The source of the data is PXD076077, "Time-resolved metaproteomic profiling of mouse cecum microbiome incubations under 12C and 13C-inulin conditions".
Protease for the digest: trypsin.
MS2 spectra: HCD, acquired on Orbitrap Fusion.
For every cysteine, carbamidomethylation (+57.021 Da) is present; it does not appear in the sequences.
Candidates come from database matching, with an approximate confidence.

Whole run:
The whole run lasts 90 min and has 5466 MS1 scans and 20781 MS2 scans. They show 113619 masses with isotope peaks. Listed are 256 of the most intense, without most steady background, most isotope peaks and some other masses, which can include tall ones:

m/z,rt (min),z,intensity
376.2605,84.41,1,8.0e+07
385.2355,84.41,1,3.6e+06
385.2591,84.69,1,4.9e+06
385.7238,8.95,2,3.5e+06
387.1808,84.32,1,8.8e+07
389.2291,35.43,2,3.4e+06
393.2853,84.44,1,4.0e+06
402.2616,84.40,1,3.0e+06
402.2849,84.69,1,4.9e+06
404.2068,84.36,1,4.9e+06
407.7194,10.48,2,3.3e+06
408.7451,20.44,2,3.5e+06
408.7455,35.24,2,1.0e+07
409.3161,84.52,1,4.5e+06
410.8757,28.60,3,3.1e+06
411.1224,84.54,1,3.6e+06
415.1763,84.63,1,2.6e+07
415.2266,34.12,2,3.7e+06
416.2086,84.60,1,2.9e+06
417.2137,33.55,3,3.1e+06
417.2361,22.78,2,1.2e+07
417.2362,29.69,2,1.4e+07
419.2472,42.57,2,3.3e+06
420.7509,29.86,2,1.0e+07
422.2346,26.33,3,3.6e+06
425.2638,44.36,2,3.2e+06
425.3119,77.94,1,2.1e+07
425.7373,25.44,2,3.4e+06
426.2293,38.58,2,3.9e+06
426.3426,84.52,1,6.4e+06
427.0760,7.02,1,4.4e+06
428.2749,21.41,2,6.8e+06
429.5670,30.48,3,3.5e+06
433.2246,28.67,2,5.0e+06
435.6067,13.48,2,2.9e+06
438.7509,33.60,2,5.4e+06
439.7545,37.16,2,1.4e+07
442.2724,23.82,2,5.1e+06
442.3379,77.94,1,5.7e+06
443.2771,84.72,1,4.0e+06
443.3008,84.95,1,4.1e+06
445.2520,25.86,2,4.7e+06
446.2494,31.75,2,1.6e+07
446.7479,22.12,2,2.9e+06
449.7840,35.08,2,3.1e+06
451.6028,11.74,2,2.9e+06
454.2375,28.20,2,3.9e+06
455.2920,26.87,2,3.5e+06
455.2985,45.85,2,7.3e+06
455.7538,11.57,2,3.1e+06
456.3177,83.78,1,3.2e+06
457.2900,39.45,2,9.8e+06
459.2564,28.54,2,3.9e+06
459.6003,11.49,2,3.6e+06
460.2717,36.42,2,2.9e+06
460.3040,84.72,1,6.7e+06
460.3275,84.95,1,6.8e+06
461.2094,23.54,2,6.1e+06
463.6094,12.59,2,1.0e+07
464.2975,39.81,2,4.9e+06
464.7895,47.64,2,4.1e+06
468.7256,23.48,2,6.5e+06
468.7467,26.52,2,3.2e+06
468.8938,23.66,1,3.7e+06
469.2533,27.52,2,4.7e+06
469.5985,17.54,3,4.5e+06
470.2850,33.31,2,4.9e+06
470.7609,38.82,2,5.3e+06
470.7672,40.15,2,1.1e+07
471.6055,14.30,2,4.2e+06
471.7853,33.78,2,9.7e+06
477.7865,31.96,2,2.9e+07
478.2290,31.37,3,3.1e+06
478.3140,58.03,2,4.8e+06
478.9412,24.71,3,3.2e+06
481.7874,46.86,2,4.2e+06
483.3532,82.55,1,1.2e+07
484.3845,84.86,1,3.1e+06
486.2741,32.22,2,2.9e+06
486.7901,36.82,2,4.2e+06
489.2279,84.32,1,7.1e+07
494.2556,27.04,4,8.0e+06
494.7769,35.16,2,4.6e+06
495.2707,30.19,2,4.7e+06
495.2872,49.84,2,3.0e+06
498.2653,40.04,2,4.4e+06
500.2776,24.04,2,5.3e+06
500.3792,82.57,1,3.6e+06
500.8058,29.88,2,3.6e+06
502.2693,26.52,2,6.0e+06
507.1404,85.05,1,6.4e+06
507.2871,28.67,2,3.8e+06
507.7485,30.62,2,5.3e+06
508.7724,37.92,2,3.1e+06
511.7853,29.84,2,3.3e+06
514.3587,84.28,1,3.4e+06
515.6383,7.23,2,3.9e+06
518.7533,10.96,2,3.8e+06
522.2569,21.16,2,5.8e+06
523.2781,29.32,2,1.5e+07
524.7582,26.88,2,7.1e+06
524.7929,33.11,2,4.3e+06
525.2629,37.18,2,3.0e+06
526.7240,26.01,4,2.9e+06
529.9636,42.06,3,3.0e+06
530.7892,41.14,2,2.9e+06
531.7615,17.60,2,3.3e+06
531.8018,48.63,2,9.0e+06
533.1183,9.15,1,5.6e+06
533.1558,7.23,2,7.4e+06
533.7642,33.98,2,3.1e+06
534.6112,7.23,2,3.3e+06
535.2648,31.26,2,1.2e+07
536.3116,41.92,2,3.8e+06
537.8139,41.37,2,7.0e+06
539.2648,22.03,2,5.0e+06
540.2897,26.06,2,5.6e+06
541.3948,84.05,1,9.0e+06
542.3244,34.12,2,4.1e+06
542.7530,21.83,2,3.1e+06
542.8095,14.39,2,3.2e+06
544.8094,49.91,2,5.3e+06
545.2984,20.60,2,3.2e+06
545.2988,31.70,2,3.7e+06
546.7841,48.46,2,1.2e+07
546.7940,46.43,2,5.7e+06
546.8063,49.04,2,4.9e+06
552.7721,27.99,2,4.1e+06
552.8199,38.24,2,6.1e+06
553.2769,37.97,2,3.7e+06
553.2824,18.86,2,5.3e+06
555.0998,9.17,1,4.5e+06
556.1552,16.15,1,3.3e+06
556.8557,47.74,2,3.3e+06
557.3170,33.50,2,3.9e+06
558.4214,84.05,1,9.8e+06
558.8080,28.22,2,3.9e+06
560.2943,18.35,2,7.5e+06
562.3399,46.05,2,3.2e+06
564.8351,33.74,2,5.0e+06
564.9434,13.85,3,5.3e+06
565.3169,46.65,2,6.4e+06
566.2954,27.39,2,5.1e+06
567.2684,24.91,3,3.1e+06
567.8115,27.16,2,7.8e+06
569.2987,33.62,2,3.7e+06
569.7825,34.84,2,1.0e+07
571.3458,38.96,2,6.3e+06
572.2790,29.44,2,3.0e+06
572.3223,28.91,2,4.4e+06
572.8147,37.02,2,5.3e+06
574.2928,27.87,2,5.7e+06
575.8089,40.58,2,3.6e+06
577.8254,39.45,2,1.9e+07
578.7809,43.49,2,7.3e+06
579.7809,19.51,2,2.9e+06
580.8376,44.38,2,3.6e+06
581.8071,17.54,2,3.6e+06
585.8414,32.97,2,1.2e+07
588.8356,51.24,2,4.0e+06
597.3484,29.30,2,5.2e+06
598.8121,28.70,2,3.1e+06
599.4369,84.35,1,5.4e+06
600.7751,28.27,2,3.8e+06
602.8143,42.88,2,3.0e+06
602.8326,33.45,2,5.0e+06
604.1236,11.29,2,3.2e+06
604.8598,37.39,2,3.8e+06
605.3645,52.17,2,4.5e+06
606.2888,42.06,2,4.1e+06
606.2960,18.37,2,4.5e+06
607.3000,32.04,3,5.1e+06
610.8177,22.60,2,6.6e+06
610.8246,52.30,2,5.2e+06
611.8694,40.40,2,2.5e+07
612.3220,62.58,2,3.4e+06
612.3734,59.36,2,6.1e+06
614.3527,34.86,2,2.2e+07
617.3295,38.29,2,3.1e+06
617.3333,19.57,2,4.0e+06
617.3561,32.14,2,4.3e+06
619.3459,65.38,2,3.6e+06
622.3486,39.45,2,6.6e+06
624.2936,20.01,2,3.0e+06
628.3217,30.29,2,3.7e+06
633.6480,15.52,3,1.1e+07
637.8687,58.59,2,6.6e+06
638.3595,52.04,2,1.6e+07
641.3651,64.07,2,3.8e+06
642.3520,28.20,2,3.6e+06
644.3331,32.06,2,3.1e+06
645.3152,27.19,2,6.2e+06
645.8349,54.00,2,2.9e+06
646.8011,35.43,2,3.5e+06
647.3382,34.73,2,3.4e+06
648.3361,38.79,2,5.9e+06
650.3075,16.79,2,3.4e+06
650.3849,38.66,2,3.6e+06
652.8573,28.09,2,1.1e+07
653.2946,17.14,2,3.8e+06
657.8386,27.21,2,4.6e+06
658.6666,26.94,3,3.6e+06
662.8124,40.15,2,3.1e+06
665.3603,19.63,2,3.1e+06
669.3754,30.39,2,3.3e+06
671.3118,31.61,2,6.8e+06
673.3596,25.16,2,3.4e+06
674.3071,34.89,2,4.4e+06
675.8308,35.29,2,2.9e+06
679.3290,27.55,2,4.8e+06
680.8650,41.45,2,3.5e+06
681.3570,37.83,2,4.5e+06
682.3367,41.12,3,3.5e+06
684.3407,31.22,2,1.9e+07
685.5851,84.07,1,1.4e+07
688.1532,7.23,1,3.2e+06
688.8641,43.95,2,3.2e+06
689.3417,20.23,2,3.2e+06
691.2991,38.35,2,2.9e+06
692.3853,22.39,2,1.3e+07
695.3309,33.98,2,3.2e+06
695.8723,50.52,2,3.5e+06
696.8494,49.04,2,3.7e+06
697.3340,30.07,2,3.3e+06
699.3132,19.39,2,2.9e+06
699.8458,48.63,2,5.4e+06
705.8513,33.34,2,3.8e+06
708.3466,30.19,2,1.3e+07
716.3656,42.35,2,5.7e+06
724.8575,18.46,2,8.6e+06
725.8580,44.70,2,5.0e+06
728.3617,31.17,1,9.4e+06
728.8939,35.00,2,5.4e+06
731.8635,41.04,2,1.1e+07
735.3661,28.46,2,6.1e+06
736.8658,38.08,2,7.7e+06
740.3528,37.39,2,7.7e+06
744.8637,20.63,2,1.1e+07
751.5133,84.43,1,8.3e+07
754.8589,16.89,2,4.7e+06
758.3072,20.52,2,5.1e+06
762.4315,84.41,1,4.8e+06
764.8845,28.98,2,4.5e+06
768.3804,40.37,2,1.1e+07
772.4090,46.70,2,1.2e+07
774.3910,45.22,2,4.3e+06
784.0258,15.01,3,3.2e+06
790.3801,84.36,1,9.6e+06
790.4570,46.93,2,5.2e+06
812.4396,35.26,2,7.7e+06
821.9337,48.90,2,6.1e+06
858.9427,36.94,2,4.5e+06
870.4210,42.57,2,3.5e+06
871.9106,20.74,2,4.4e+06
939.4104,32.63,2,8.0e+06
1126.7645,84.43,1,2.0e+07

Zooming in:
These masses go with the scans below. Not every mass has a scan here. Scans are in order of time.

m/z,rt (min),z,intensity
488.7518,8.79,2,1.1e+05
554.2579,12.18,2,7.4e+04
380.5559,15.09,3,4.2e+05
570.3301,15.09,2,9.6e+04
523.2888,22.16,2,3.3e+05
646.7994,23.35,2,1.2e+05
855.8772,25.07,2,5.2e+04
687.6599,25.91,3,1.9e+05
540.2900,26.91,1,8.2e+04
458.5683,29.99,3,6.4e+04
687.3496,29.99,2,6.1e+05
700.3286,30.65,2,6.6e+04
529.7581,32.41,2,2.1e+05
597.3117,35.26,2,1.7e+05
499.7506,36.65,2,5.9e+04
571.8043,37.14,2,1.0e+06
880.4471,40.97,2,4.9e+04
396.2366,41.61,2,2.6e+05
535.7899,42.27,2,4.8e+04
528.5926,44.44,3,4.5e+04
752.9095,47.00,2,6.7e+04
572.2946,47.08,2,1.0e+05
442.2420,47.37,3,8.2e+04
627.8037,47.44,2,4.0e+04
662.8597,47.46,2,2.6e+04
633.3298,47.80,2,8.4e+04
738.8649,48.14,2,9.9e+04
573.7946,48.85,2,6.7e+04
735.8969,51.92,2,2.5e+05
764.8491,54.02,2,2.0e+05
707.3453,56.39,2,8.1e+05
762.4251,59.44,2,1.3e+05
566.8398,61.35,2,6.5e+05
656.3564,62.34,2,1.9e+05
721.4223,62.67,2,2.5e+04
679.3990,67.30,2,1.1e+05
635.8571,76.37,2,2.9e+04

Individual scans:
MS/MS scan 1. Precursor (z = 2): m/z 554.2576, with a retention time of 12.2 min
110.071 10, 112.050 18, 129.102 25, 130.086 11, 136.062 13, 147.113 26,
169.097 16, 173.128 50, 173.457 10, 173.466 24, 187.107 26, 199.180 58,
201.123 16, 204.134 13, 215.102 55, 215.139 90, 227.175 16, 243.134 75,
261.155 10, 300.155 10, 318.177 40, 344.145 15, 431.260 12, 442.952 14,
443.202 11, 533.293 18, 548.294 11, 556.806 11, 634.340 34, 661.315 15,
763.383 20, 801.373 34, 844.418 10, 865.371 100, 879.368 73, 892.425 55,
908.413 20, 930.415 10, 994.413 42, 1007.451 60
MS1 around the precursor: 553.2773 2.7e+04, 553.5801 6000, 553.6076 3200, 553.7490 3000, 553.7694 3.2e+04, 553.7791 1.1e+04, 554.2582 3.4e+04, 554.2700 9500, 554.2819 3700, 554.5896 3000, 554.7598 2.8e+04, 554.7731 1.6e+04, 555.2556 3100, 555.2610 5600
Assignments:
147.113	y1 +K
204.134	y2 +G
261.155	y3 +G
318.177	y4 +G
431.260	y5 +L
661.315	y7 +DD
865.371	y9 +GM(ox)
994.413	y10 +E
243.134	b2 +IE
300.155	b3 +G
129.102	y1-H2O
130.086	y1-NH3
187.107	y2-NH3
801.373	y9-CH4SO
930.415	y10-CH4SO
215.139	a2
344.145	DDL internal
Call: IEGM(ox)DDLGGGK [70%]; or IEGM(ox)DDIGGGK [20%]
The sequence fits with Ile and with Leu.

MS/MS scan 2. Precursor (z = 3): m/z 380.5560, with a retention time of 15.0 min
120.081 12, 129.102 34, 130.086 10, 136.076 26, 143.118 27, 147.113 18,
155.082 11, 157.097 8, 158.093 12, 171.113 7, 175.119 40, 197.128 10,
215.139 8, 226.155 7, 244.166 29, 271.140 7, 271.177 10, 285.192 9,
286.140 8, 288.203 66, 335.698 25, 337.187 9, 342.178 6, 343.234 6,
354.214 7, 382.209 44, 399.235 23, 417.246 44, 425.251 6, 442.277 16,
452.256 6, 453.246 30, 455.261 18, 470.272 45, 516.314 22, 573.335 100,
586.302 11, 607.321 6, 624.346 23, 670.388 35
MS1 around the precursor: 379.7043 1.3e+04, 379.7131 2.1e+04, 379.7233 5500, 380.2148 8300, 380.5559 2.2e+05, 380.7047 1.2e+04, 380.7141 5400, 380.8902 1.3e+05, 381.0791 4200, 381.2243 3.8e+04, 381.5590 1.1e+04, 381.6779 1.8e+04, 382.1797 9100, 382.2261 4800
Assignments:
175.119	y1 +R
288.203	y2 +I
417.246	y3 +E
516.314	y4 +V
573.335	y5 +G
670.388	y6 +P
335.698	y6^2
285.192	b3 +KGV
399.235	b4 +N
470.272	b5 +A
624.346	b7 +PG
158.093	y1-NH3
271.177	y2-NH3
382.209	b4-NH3
453.246	b5-NH3
607.321	b7-NH3
442.277	a5
129.102	GV-CO internal
155.082	PG internal
157.097	GV internal
271.140	GVN internal
286.140	GVE internal
342.178	GVNA internal
Call: KGVNAPGVEIR [99%]

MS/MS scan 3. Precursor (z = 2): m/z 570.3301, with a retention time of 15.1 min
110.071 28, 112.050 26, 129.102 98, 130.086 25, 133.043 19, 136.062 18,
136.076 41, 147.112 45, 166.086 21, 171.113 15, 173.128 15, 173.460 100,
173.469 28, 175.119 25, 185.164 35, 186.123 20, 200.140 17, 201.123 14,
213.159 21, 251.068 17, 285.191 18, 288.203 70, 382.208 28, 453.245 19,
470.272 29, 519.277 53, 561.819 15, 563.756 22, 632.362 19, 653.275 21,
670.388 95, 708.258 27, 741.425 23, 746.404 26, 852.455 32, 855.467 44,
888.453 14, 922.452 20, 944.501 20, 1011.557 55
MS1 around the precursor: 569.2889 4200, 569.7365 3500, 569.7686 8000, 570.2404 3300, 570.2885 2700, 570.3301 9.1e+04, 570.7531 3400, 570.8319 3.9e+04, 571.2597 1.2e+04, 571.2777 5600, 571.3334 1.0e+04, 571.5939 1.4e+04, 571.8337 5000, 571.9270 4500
The same neutral mass as scan 2, at another charge and at about the same time. Recurring here: that scan's b3, b5, y1, y2 and y6.
Assignments:
175.119	y1 +R
288.203	y2 +I
670.388	y6
741.425	y7 +A
855.467	y8 +N
1011.557	y10 +GV
186.123	b2 +KG
285.191	b3 +V
470.272	b5 +NA
852.455	b9
382.208	b4-NH3
453.245	b5-NH3
561.819	precursor-NH3^2
Call: KGVNAPGVEIR [99%]

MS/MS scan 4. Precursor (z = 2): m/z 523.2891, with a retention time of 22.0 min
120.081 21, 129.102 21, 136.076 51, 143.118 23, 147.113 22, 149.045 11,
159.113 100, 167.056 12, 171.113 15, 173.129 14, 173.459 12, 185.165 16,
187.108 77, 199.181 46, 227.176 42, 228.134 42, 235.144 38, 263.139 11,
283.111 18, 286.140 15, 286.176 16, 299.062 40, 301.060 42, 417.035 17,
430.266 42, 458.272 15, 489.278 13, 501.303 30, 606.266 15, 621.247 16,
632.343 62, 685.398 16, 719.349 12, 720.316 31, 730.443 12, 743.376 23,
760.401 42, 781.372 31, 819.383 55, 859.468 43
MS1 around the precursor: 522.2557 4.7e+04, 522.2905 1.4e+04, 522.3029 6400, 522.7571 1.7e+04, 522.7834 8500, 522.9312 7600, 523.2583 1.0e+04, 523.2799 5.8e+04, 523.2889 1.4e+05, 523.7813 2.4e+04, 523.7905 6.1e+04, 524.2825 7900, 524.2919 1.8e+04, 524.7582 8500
Assignments:
147.113	y1 +K
430.266	y4 +PSV
501.303	y5 +A
632.343	y6 +M
760.401	y7 +Q
859.468	y8 +V
187.108	b2 +SV
286.176	b3 +V
129.102	y1-H2O
743.376	y7-NH3
159.113	a2
Call: SVVQMAPSVK [99%]

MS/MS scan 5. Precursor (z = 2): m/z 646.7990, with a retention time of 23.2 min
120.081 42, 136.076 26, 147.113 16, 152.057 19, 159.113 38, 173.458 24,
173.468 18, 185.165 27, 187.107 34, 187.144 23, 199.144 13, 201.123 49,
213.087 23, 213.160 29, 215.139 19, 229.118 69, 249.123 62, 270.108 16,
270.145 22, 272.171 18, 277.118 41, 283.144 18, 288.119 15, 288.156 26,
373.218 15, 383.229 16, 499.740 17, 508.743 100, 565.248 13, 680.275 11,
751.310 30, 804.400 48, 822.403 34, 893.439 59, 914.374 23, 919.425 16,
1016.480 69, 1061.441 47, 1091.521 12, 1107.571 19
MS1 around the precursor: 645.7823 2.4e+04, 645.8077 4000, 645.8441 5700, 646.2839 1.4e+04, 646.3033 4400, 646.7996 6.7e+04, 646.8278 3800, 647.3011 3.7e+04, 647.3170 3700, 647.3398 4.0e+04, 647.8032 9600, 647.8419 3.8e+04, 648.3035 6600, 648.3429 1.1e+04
Assignments:
272.171	y2 +PR
373.218	y3 +T
804.400	y7
919.425	y8 +D
1016.480	y9 +P
508.743	y9^2
277.118	b2 +FE
499.740	y9-H2O^2
249.123	a2
270.108	PDG internal
120.081	Imm-F
136.076	Imm-Y
Call: FEPDGPNYTPR [99%]

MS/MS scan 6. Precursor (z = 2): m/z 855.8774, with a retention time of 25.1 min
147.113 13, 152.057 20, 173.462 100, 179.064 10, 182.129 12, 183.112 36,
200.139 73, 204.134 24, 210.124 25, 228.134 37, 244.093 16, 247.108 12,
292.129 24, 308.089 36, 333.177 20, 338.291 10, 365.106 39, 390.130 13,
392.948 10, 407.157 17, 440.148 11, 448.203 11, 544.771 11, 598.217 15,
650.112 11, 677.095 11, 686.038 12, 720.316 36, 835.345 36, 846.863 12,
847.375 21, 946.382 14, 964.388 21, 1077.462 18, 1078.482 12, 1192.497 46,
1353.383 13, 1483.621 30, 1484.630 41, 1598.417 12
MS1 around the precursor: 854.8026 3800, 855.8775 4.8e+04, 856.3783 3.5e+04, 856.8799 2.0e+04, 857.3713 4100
Assignments:
147.113	y1 +K
204.134	y2 +G
333.177	y3 +E
448.203	y4 +D
720.316	y7 +GSQ
835.345	y8 +D
964.388	y9 +E
1077.462	y10 +L
1192.497	y11 +D
1483.621	y13 +YQ
228.134	b2 +QV
946.382	y9-H2O
210.124	b2-H2O
200.139	a2
846.863	precursor-H2O^2
847.375	precursor-NH3^2
244.093	QD internal
292.129	YQ internal
407.157	YQD internal
1484.630	y13 isotope
Call: QVYQDLEDGSQDEGK [99%]

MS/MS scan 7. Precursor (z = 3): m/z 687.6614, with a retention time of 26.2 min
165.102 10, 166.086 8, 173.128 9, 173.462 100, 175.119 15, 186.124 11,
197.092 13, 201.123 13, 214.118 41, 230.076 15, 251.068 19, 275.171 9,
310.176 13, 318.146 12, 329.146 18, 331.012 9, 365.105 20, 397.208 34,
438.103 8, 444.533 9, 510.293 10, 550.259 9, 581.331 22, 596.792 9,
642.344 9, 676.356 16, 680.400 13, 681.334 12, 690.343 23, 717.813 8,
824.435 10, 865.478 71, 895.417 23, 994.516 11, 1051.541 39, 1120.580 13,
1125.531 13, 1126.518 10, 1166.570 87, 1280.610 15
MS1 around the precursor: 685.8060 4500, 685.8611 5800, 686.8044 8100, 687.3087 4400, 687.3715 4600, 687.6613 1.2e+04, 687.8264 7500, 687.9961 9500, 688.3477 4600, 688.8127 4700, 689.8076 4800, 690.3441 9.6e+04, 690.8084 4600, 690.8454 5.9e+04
Assignments: -
Call: unknown

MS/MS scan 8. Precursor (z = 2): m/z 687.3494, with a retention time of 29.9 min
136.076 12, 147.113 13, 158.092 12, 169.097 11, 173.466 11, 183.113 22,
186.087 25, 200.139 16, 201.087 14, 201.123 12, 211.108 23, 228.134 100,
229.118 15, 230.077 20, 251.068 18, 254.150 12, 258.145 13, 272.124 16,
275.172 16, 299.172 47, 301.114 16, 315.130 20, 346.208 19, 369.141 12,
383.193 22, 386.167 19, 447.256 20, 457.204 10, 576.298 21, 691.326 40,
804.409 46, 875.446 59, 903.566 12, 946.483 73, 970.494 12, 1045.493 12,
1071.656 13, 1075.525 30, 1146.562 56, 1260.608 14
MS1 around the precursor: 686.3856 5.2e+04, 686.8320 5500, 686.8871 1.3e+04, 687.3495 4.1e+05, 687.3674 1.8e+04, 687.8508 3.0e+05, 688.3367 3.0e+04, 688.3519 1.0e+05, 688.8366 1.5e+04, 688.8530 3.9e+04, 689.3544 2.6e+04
Assignments:
147.113	y1 +K
275.172	y2 +Q
346.208	y3 +A
447.256	y4 +T
576.298	y5 +E
691.326	y6 +D
804.409	y7 +L
875.446	y8 +A
946.483	y9 +A
1075.525	y10 +E
1146.562	y11 +A
1260.608	y12 +N
228.134	b2 +IN
299.172	b3 +A
258.145	y2-NH3
211.108	b2-NH3
200.139	a2
158.092	NA-CO internal
186.087	NA internal
201.087	AE internal
201.123	LD-CO internal
229.118	LD internal
272.124	AEA internal
315.130	NAE internal
386.167	NAEA internal
Call: INAEAALDETAQK [99%]

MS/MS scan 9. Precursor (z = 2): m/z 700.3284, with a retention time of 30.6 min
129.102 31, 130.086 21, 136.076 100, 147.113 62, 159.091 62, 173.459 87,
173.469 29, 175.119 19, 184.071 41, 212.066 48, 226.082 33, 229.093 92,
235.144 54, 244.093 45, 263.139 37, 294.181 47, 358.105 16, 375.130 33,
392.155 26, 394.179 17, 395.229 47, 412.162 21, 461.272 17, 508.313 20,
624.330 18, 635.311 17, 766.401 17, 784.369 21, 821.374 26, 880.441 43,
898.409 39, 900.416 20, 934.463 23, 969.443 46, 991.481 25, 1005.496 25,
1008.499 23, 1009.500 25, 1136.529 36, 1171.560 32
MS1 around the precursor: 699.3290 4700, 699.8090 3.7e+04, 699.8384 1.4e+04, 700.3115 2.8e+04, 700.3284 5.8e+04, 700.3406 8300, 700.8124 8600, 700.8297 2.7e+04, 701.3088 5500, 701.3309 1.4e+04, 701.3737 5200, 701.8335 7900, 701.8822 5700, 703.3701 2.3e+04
Assignments:
147.113	y1 +K
294.181	y2 +F
395.229	y3 +T
508.313	y4 +L
766.401	y6 +EE
880.441	y7 +N
1008.499	y8 +Q
1171.560	y9 +Y
229.093	b2 +NN
392.155	b3 +Y
129.102	y1-H2O
130.086	y1-NH3
991.481	y8-NH3
212.066	b2-NH3
375.130	b3-NH3
226.082	NE-H2O internal
244.093	NE internal
136.076	Imm-Y
1009.500	y8 isotope
Call: NNYQNEELTFK [50%]; or NNYQNEEITFK [50%]
The sequence fits with Ile and with Leu.

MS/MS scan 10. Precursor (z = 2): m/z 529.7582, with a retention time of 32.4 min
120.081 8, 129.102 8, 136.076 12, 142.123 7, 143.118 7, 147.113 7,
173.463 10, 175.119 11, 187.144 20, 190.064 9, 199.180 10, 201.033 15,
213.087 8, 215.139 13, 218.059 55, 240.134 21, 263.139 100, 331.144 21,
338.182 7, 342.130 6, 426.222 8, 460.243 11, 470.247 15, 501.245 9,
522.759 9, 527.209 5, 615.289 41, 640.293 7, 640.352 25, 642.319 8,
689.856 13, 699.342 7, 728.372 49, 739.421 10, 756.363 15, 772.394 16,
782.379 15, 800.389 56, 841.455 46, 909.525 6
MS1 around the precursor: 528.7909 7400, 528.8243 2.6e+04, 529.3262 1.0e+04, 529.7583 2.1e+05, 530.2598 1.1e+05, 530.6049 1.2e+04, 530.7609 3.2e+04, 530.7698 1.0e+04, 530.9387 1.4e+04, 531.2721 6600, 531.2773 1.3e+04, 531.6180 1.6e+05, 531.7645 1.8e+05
Assignments:
175.119	y1 +R
338.182	y2 +Y
501.245	y3 +Y
615.289	y4 +N
728.372	y5 +I
841.455	y6 +L
218.059	b2 +GC
331.144	b3 +L
190.064	a2
136.076	Imm-Y
Call: GCLINYYR [99%]

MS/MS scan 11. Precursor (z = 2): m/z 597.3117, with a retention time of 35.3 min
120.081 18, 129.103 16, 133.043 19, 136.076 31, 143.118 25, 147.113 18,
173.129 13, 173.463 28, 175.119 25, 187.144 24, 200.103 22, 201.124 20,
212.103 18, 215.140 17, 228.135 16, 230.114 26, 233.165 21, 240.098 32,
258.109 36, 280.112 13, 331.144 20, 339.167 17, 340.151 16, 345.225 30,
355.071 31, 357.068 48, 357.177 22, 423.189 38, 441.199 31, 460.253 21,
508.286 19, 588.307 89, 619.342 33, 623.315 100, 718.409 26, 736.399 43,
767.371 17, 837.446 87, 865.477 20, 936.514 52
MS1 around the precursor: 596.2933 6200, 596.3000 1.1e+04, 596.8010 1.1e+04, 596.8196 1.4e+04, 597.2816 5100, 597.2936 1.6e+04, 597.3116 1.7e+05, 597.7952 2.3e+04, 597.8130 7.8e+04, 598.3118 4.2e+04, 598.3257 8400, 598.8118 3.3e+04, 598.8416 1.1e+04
Assignments:
175.119	y1 +R
345.225	y3 +VA
460.253	y4 +D
623.315	y5 +Y
736.399	y6 +I
837.446	y7 +T
936.514	y8 +V
258.109	b2 +QE
357.177	b3 +V
240.098	b2-H2O
339.167	b3-H2O
340.151	b3-NH3
441.199	b4-NH3
230.114	a2
588.307	precursor-H2O^2
173.129	VT-CO internal
187.144	TI-CO internal
201.124	VT internal
215.140	TI internal
136.076	Imm-Y
Call: QEVTIYDVAR [99%]

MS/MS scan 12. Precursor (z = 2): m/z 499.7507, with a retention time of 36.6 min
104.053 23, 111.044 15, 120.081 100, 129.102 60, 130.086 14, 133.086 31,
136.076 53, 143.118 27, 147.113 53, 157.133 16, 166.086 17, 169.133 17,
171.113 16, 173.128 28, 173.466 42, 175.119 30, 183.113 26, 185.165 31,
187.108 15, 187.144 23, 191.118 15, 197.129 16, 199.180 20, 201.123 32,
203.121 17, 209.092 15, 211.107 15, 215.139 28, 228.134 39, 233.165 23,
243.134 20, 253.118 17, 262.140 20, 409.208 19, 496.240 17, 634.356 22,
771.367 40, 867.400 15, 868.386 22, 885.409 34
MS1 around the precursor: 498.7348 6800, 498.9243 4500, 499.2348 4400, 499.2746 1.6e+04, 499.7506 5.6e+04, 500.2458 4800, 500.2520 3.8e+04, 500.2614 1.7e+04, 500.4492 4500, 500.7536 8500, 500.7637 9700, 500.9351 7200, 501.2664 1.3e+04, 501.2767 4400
Assignments:
147.113	y1 +K
262.140	y2 +D
409.208	y3 +F
771.367	y6 +TNF
885.409	y7 +N
228.134	b2 +LN
129.102	y1-H2O
130.086	y1-NH3
867.400	y7-H2O
868.386	y7-NH3
211.107	b2-NH3
120.081	Imm-F
Call: LNTNFFDK [99%]

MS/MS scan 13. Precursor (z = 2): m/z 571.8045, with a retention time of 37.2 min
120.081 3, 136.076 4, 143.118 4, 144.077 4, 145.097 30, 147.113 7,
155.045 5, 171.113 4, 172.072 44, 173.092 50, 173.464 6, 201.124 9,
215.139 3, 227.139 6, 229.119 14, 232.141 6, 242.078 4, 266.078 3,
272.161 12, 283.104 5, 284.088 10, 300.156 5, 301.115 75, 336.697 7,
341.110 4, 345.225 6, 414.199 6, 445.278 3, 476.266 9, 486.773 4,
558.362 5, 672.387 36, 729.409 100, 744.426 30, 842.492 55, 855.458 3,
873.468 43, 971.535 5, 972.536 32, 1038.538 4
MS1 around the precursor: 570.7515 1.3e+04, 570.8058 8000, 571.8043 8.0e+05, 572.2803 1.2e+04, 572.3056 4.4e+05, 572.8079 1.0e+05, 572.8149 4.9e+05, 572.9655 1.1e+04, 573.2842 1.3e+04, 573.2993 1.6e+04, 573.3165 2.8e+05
Assignments:
232.141	y2 +GR
345.225	y3 +I
476.266	y4 +M
672.387	y6 +PV
336.697	y6^2
729.409	y7 +G
842.492	y8 +I
971.535	y9 +E
172.072	b2 +NG
301.115	b3 +E
414.199	b4 +I
155.045	b2-NH3
283.104	b3-H2O
284.088	b3-NH3
144.077	a2
143.118	IG-CO internal
171.113	IG internal
300.156	GEI internal
Call: NGEIGPVMIGR [98%]

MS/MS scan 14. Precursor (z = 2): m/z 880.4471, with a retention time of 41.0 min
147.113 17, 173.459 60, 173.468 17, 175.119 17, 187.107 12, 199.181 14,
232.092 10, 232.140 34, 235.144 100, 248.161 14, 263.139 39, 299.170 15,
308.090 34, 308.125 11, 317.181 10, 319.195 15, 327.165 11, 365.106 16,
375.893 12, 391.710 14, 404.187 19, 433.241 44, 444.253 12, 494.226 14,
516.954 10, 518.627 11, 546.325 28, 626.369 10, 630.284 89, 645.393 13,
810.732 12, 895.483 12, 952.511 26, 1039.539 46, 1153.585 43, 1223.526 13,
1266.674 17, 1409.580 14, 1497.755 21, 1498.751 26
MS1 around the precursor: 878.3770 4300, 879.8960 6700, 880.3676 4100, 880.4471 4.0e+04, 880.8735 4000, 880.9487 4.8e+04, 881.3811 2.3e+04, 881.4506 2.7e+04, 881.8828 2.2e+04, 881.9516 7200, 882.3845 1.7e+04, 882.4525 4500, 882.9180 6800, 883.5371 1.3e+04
Assignments:
147.113	y1 +K
248.161	y2 +T
319.195	y3 +A
433.241	y4 +N
546.325	y5 +L
645.393	y6 +V
895.483	y8 +SY
952.511	y9 +G
1039.539	y10 +S
1153.585	y11 +N
1497.755	y15
263.139	b2 +VY
235.144	a2
232.092	SGS internal
299.170	LNA internal
308.125	YSG internal
1498.751	y15 isotope
Call: VYSGTVNSGSYVLNATK [99%]

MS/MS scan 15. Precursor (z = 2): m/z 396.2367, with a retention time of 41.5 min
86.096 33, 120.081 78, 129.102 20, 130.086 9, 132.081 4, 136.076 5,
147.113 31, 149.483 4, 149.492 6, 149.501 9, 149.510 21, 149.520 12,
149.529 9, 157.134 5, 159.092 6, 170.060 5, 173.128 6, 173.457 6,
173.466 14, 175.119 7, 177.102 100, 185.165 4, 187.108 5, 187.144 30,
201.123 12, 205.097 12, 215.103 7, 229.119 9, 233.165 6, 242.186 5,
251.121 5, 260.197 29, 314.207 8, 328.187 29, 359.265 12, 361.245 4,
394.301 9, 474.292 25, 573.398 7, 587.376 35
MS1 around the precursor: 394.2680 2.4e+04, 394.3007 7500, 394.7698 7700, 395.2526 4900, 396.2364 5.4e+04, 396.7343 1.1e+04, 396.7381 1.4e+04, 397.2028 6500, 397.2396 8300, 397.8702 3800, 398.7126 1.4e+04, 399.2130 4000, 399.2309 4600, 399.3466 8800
Assignments:
147.113	y1 +K
260.197	y2 +I
359.265	y3 +V
474.292	y4 +D
587.376	y5 +I
205.097	b2 +GF
129.102	y1-H2O
130.086	y1-NH3
242.186	y2-H2O
177.102	a2
187.108	DV-CO internal
201.123	ID-CO internal
215.103	DV internal
229.119	ID internal
328.187	IDV internal
86.096	Imm-L/I
120.081	Imm-F
Call: GFIDVIK [95%]

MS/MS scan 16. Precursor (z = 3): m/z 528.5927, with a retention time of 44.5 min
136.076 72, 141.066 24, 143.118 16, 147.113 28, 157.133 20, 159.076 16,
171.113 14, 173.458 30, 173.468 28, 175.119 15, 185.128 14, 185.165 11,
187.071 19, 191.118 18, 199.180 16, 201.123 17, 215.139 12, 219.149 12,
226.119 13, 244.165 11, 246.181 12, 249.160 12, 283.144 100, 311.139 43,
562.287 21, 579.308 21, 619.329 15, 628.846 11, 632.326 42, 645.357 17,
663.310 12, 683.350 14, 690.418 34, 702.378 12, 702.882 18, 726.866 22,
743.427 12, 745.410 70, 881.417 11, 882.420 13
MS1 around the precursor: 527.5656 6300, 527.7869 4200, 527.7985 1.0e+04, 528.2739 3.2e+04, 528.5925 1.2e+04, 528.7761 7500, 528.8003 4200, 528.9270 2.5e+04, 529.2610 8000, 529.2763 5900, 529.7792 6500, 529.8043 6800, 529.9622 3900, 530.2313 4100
Assignments:
175.119	y1 +R
562.287	y9^2
683.350	y11^2 +EL
726.866	y12^2 +S
Call: MSELATFDFNRPR [90%]

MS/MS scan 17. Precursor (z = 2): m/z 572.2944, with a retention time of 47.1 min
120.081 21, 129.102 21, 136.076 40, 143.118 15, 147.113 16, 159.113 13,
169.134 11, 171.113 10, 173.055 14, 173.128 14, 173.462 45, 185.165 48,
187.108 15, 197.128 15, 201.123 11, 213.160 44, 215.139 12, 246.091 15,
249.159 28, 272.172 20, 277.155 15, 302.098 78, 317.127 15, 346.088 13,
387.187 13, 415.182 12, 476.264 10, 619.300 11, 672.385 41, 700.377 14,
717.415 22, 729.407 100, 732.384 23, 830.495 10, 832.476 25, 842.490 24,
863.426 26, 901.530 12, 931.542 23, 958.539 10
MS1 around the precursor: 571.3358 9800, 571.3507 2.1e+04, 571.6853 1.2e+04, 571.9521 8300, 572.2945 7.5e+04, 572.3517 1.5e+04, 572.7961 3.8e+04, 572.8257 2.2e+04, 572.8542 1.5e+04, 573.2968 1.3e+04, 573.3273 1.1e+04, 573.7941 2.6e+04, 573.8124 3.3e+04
Relative to scan 13, the neutral mass is about 0.98 Da heavier. Shared peaks include scan 13's y4, y6, y7 and y8. Shifted by that mass: scan 13's b2 to 173.055, b3 to 302.098, b4 to 415.182.
Assignments:
476.264	y4
672.385	y6 +PV
729.407	y7 +G
842.490	y8 +I
173.055	b2 +N(deam)G
302.098	b3 +E
415.182	b4 +I
387.187	a4
Call: N(deam)GEIGPVMIGR [65%]; or N(deam)GEIGPVMLGR [30%]
The sequence fits with Ile and with Leu.

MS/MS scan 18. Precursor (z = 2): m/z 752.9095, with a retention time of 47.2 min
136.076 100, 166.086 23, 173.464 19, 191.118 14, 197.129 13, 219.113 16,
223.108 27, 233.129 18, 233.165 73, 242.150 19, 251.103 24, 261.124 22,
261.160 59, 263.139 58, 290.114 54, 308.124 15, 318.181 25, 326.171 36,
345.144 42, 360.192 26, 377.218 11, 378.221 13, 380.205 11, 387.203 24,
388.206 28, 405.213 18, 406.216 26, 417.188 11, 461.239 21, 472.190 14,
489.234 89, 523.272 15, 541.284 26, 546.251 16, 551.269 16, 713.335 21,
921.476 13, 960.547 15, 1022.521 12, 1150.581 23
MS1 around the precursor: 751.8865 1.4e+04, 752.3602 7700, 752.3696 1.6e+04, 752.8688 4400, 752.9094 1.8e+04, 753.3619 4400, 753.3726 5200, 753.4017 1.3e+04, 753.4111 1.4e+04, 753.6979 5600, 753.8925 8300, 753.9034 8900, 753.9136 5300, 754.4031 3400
Assignments:
921.476	y9
461.239	y9^2
1022.521	y10 +T
1150.581	y12 +GA
242.150	b3 +AGI
136.076	Imm-Y
Call: AGIIGATGYAGGELVR [90%]

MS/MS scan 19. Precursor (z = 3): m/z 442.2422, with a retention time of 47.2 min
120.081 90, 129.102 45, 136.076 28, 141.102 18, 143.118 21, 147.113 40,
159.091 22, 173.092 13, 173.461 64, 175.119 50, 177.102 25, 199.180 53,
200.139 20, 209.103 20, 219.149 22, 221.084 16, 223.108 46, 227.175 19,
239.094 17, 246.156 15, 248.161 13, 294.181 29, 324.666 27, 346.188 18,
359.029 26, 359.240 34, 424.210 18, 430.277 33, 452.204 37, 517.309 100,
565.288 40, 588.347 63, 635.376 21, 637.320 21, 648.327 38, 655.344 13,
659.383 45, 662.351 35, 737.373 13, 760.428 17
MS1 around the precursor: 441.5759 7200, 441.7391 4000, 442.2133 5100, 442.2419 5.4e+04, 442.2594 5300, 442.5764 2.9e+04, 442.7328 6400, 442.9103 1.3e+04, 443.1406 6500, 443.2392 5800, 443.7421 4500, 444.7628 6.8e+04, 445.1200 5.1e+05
Assignments:
175.119	y1 +R
517.309	y5
588.347	y6 +A
659.383	y7 +A
760.428	y8 +T
209.103	b2 +HA
452.204	b4 +GW
565.288	b5 +L
737.373	b7 +TA
648.327	b6-H2O
324.666	b6-H2O^2
424.210	a4
159.091	Imm-W
Call: HAGWLTAAAALSR [99%]

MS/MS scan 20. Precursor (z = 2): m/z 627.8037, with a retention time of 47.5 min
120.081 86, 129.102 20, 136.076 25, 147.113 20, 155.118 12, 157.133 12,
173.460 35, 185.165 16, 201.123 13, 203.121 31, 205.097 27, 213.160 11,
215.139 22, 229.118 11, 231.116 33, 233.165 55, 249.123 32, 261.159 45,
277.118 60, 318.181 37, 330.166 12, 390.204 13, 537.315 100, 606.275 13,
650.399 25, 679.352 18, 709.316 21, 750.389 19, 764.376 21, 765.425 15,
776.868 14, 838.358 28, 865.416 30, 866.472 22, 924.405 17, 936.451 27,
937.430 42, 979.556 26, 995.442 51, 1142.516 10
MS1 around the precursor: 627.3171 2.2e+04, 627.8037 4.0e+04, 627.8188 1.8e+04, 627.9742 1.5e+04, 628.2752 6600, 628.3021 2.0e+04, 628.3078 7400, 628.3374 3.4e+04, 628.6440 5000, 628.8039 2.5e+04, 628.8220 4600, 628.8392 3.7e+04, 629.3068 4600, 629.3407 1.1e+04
Assignments:
147.113	y1 +K
709.316	y6
838.358	y7 +E
937.430	y8 +V
205.097	b2 +FG
318.181	b3 +I
129.102	y1-H2O
120.081	Imm-F
Call: FGIVEFNN(deam)EGK [50%]; or FGIVEFN(deam)NEGK [45%]
The fragments leave the site open.

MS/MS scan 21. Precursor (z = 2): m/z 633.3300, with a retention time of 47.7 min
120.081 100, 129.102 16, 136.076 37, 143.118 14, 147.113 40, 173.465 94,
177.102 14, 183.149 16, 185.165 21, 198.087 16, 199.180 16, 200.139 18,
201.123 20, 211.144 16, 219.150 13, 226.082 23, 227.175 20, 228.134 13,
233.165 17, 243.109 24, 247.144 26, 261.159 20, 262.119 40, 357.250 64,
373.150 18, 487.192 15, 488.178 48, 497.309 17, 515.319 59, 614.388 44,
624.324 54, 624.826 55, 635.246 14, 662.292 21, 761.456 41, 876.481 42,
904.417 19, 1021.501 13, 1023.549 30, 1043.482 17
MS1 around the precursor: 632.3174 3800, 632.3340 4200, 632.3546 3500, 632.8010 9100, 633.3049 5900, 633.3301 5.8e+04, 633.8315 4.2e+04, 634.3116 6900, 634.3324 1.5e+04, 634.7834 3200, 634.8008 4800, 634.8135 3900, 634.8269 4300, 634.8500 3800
Assignments:
147.113	y1 +K
357.250	y3 +PI
515.319	y5 +GT
614.388	y6 +V
761.456	y7 +F
876.481	y8 +D
1023.549	y9 +F
243.109	b2 +QN
129.102	y1-H2O
497.309	y5-H2O
226.082	b2-NH3
373.150	b3-NH3
487.192	b4-H2O
488.178	b4-NH3
635.246	b5-NH3
624.324	precursor-H2O^2
183.149	PI-CO internal
211.144	PI internal
219.150	FV-CO internal
247.144	FV internal
262.119	NF internal
120.081	Imm-F
624.826	precursor-H2O^2 isotope
Call: QNFDFVGTPIK [99%]

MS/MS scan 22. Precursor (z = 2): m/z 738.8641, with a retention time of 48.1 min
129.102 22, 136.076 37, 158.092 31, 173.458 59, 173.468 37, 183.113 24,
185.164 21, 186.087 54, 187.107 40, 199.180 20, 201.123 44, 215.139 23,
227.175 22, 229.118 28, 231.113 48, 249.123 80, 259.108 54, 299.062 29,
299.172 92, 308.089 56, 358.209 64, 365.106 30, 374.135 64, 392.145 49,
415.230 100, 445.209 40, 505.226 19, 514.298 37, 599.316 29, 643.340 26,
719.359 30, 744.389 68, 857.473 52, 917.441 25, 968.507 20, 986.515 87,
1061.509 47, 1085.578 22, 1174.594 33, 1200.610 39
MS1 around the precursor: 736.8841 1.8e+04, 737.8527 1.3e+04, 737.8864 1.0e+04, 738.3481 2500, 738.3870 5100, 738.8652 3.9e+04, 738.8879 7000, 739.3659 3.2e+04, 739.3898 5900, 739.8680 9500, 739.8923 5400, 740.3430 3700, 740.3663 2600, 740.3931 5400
Assignments:
358.209	y3 +PNK
415.230	y4 +G
514.298	y5 +V
643.340	y6 +E
744.389	y7 +T
857.473	y8 +L
986.515	y9 +E
1085.578	y10 +V
1200.610	y11 +D
392.145	b3 +EFD
129.102	y1-H2O
968.507	y9-H2O
259.108	b2-H2O
374.135	b3-H2O
249.123	a2
201.123	VE-CO internal
215.139	LT internal
229.118	VE internal
Call: EFDVELTEVGPNK [99%]

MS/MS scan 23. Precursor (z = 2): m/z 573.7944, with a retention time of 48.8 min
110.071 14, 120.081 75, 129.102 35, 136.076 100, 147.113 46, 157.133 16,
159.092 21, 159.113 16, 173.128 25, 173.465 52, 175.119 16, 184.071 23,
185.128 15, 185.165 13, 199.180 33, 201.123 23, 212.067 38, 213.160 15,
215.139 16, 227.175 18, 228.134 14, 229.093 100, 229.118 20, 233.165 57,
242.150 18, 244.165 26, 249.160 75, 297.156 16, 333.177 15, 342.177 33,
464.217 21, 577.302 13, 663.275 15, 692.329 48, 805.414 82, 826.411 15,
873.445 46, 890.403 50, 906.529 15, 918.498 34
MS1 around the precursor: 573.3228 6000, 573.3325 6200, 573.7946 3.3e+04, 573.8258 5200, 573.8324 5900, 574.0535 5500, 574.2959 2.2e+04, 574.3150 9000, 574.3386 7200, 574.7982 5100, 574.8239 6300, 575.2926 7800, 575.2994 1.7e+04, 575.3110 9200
Assignments:
147.113	y1 +K
333.177	y3 +AD
464.217	y4 +M
577.302	y5 +I
692.329	y6 +D
805.414	y7 +I
918.498	y8 +I
229.093	b2 +NN
342.177	b3 +I
129.102	y1-H2O
212.067	b2-NH3
Call: NNIIDIMADK [99%]

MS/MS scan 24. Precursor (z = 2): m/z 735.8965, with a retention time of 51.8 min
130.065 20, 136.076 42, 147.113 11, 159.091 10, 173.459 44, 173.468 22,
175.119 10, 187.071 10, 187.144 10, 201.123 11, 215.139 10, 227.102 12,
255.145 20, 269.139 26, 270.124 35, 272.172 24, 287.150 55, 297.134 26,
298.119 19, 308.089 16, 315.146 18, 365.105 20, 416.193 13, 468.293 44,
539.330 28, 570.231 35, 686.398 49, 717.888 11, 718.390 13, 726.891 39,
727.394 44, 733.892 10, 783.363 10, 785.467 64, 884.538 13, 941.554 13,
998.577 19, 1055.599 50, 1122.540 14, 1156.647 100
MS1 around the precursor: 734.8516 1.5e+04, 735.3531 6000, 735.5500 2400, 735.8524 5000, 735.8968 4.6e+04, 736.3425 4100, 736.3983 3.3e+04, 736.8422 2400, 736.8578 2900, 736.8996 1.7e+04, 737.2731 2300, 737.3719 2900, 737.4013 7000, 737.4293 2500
Assignments:
175.119	y1 +R
272.172	y2 +P
468.293	y4 +PV
539.330	y5 +A
686.398	y6 +F
785.467	y7 +V
884.538	y8 +V
941.554	y9 +G
998.577	y10 +G
1055.599	y11 +G
1156.647	y12 +T
315.146	b2 +QW
416.193	b3 +T
255.145	y2-NH3
297.134	b2-H2O
298.119	b2-NH3
570.231	b6-NH3
287.150	a2
726.891	precursor-H2O^2
159.091	Imm-W
727.394	precursor-H2O^2 isotope
Call: QWTGGGVVFAPVPR [99%]

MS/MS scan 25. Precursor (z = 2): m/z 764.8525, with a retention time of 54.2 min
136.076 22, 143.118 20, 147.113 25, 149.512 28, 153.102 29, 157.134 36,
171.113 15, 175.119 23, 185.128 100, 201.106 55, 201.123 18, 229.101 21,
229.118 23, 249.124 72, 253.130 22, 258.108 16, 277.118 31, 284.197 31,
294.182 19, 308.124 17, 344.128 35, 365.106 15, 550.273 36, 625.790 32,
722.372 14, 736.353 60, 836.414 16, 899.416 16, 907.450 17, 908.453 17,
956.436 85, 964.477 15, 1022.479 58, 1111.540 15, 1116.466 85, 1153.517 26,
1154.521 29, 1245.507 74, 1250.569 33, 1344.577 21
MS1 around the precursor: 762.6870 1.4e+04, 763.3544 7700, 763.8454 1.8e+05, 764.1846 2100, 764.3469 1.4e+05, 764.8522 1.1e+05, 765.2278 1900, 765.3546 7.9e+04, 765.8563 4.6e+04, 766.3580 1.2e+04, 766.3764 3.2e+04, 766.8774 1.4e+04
Assignments:
175.119	y1 +R
550.273	y4 +NNF
736.353	y5 +W
899.416	y6 +Y
956.436	y7 +G
1116.466	y8 +C
1245.507	y9 +E
1344.577	y10 +V
185.128	b2 +LA
284.197	b3 +V
157.134	a2
143.118	AV-CO internal
171.113	AV internal
201.123	VE-CO internal
229.118	VE internal
136.076	Imm-Y
Call: LAVECGYWNNFR [99%]

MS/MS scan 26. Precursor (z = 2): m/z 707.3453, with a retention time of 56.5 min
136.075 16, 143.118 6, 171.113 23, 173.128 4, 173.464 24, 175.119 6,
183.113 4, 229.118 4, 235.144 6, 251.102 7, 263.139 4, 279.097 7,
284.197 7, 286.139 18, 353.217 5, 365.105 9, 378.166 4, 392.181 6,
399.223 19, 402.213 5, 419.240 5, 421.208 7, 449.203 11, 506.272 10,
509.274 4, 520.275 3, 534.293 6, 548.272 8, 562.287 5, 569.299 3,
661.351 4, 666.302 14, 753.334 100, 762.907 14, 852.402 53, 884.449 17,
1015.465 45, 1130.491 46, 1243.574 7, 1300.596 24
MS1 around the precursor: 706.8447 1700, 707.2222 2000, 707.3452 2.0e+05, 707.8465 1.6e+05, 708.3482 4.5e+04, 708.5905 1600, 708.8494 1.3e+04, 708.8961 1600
Assignments:
175.119	y1 +R
419.240	y3 +PF
506.272	y4 +S
666.302	y5 +C
753.334	y6 +S
852.402	y7 +V
1015.465	y8 +Y
1130.491	y9 +D
1243.574	y10 +L
1300.596	y11 +G
171.113	b2 +LG
284.197	b3 +L
399.223	b4 +D
562.287	b5 +Y
661.351	b6 +V
402.213	y3-NH3
143.118	a2
534.293	a5
229.118	LD internal
235.144	YV-CO internal
251.102	DY-CO internal
263.139	YV internal
279.097	DY internal
286.139	GLD internal
378.166	DYV internal
392.181	LDY internal
449.203	GLDY internal
136.075	Imm-Y
Call: LGLDYVSCSPFR [50%]; or IGLDYVSCSPFR [50%]
The sequence fits with Ile and with Leu.

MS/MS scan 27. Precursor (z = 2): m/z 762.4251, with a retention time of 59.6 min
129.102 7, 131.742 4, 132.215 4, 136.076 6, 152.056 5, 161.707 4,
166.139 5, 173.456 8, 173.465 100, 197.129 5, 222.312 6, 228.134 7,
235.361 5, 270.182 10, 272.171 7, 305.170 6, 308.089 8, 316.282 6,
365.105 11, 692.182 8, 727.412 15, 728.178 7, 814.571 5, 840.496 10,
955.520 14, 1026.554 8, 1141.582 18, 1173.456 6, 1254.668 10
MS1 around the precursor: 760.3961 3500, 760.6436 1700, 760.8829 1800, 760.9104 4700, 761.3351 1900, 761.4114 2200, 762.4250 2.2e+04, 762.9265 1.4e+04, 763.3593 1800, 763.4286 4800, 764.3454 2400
Assignments:
272.171	y2 +PR
727.412	y7
840.496	y8 +I
1026.554	y10 +AD
1141.582	y11 +D
1254.668	y12 +L
270.182	b3 +VGI
955.520	b10
129.102	a2
Call: VGILDADITGPSIPR [99%]

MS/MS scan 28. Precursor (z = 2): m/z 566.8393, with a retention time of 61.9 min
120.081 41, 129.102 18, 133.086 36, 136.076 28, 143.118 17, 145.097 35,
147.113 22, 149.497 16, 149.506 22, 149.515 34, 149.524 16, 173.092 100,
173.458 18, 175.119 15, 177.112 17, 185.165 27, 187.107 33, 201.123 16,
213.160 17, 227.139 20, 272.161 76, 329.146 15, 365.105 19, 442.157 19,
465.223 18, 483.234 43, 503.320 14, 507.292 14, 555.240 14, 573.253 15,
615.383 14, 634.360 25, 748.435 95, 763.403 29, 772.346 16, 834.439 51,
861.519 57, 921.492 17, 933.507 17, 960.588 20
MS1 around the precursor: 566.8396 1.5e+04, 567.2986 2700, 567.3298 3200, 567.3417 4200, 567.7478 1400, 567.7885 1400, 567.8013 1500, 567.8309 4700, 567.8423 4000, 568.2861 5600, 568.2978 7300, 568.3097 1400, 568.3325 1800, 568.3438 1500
Assignments:
147.113	y1 +K
507.292	y4 +FNV
748.435	y7 +GAL
861.519	y8 +I
960.588	y9 +V
173.092	b2 +TA
272.161	b3 +V
129.102	y1-H2O
145.097	a2
185.165	VI-CO internal
213.160	VI internal
120.081	Imm-F
Call: TAVIGALFNVK [99%]

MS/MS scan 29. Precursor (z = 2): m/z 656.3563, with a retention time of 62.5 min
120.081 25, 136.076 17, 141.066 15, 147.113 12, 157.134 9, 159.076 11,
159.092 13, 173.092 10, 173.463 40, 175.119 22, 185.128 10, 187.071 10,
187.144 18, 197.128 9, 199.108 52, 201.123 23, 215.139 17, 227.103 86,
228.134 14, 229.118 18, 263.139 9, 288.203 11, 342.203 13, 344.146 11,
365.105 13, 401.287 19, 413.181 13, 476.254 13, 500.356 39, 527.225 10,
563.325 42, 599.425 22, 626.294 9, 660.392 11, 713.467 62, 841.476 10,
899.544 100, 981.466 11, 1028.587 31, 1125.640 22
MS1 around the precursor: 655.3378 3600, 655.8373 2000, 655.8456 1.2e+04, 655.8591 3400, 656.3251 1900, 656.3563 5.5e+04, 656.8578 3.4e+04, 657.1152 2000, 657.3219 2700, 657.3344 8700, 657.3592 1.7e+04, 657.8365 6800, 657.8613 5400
Assignments:
175.119	y1 +R
288.203	y2 +L
401.287	y3 +L
500.356	y4 +V
599.425	y5 +V
713.467	y6 +N
899.544	y7 +W
1028.587	y8 +E
1125.640	y9 +P
563.325	y9^2
187.071	b2 +AD
159.076	a2
199.108	PE-CO internal
227.103	PE internal
413.181	PEW internal
527.225	PEWN internal
626.294	PEWNV internal
159.092	Imm-W
Call: ADPEWNVVLLR [99%]

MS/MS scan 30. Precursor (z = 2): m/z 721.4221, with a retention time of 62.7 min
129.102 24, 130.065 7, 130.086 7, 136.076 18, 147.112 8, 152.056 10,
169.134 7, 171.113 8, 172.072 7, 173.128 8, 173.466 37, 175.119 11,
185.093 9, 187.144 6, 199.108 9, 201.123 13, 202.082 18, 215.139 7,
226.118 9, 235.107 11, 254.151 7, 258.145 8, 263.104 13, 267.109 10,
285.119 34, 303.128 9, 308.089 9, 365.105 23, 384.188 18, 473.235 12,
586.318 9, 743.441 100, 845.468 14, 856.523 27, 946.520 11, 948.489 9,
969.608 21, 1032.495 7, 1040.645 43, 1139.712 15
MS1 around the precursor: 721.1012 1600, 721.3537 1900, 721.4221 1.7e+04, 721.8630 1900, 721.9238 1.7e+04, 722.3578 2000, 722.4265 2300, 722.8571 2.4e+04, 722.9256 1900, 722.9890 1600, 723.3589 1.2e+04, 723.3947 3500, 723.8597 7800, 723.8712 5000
Assignments:
175.119	y1 +R
743.441	y7
856.523	y8 +I
969.608	y9 +L
1040.645	y10 +A
1139.712	y11 +V
202.082	b2 +NS
303.128	b3 +T
473.235	b5 +VA
586.318	b6 +L
285.119	b3-H2O
384.188	b4-H2O
171.113	VA internal
173.128	TV-CO internal
201.123	TV internal
Call: NSTVALIPASILSR [99%]

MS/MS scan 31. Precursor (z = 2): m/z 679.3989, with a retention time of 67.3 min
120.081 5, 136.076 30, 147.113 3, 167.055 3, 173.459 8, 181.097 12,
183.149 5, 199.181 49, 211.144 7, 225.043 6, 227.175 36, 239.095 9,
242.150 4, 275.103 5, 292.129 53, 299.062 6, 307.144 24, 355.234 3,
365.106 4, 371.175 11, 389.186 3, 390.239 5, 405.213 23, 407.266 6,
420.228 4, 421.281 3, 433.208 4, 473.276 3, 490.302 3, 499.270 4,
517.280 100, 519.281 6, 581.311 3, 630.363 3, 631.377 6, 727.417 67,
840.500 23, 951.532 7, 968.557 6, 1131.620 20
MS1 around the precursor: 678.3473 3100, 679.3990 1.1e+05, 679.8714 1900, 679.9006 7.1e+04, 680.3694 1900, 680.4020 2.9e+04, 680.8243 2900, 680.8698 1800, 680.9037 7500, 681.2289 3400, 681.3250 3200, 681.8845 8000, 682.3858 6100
Assignments:
147.113	y1 +K
307.144	y2 +C
420.228	y3 +L
517.280	y4 +P
630.363	y5 +I
727.417	y6 +P
840.500	y7 +L
968.557	y8 +Q
1131.620	y9 +Y
227.175	b2 +LI
390.239	b3 +Y
631.377	b5 +QL
499.270	y4-H2O
951.532	y8-NH3
199.181	a2
183.149	LP-CO internal
211.144	LP internal
242.150	QL internal
292.129	YQ internal
371.175	PLC internal
405.213	IYQ internal
421.281	LPIP internal
581.311	PIPLC internal
136.076	Imm-Y
Call: LIYQLPIPLCK [99%]

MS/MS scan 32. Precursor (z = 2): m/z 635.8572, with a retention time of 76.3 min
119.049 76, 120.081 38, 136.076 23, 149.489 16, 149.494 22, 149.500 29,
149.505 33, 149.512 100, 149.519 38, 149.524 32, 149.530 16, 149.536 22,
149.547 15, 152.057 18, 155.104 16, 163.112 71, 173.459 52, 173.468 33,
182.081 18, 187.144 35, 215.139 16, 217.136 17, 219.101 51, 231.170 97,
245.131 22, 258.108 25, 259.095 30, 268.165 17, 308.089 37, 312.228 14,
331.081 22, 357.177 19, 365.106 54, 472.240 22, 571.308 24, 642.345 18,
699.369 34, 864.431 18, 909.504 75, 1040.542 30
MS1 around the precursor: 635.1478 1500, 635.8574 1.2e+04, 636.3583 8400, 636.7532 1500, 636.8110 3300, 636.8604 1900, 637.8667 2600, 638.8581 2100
Assignments:
231.170	y2 +LV
215.139	b2 +TI
472.240	b4 +QE
571.308	b5 +V
642.345	b6 +A
699.369	b7 +G
909.504	b9 +PL
1040.542	b10 +M
187.144	a2
268.165	GPL internal
357.177	QEV internal
Call: TIQEVAGPLMLV [99%]

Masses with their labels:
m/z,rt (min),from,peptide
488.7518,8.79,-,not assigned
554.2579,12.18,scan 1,IEGM(ox)DDLGGGK (I or L uncertain)
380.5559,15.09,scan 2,KGVNAPGVEIR
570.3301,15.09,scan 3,KGVNAPGVEIR
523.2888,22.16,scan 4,SVVQMAPSVK
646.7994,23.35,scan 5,FEPDGPNYTPR
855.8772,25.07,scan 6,QVYQDLEDGSQDEGK
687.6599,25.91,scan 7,not assigned
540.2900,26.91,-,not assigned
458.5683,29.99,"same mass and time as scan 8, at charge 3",INAEAALDETAQK
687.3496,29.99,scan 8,INAEAALDETAQK
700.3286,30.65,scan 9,NNYQNEELTFK (I or L uncertain)
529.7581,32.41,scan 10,GCLINYYR
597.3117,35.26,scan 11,QEVTIYDVAR
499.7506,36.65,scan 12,LNTNFFDK
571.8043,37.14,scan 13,NGEIGPVMIGR
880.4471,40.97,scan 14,VYSGTVNSGSYVLNATK
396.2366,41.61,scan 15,GFIDVIK
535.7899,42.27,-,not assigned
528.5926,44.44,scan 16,MSELATFDFNRPR
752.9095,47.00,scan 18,AGIIGATGYAGGELVR
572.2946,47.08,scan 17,N(deam)GEIGPVMIGR (I or L uncertain)
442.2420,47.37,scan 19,HAGWLTAAAALSR
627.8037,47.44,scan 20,FGIVEFNN(deam)EGK (site uncertain)
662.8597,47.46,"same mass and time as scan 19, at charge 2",HAGWLTAAAALSR
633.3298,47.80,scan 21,QNFDFVGTPIK
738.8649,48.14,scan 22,EFDVELTEVGPNK
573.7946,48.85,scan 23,NNIIDIMADK
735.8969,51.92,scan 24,QWTGGGVVFAPVPR
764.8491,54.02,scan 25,LAVECGYWNNFR
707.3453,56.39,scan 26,LGLDYVSCSPFR (I or L uncertain)
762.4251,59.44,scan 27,VGILDADITGPSIPR
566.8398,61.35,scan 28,TAVIGALFNVK
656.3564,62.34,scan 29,ADPEWNVVLLR
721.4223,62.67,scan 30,NSTVALIPASILSR
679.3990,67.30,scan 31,LIYQLPIPLCK
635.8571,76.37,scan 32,TIQEVAGPLMLV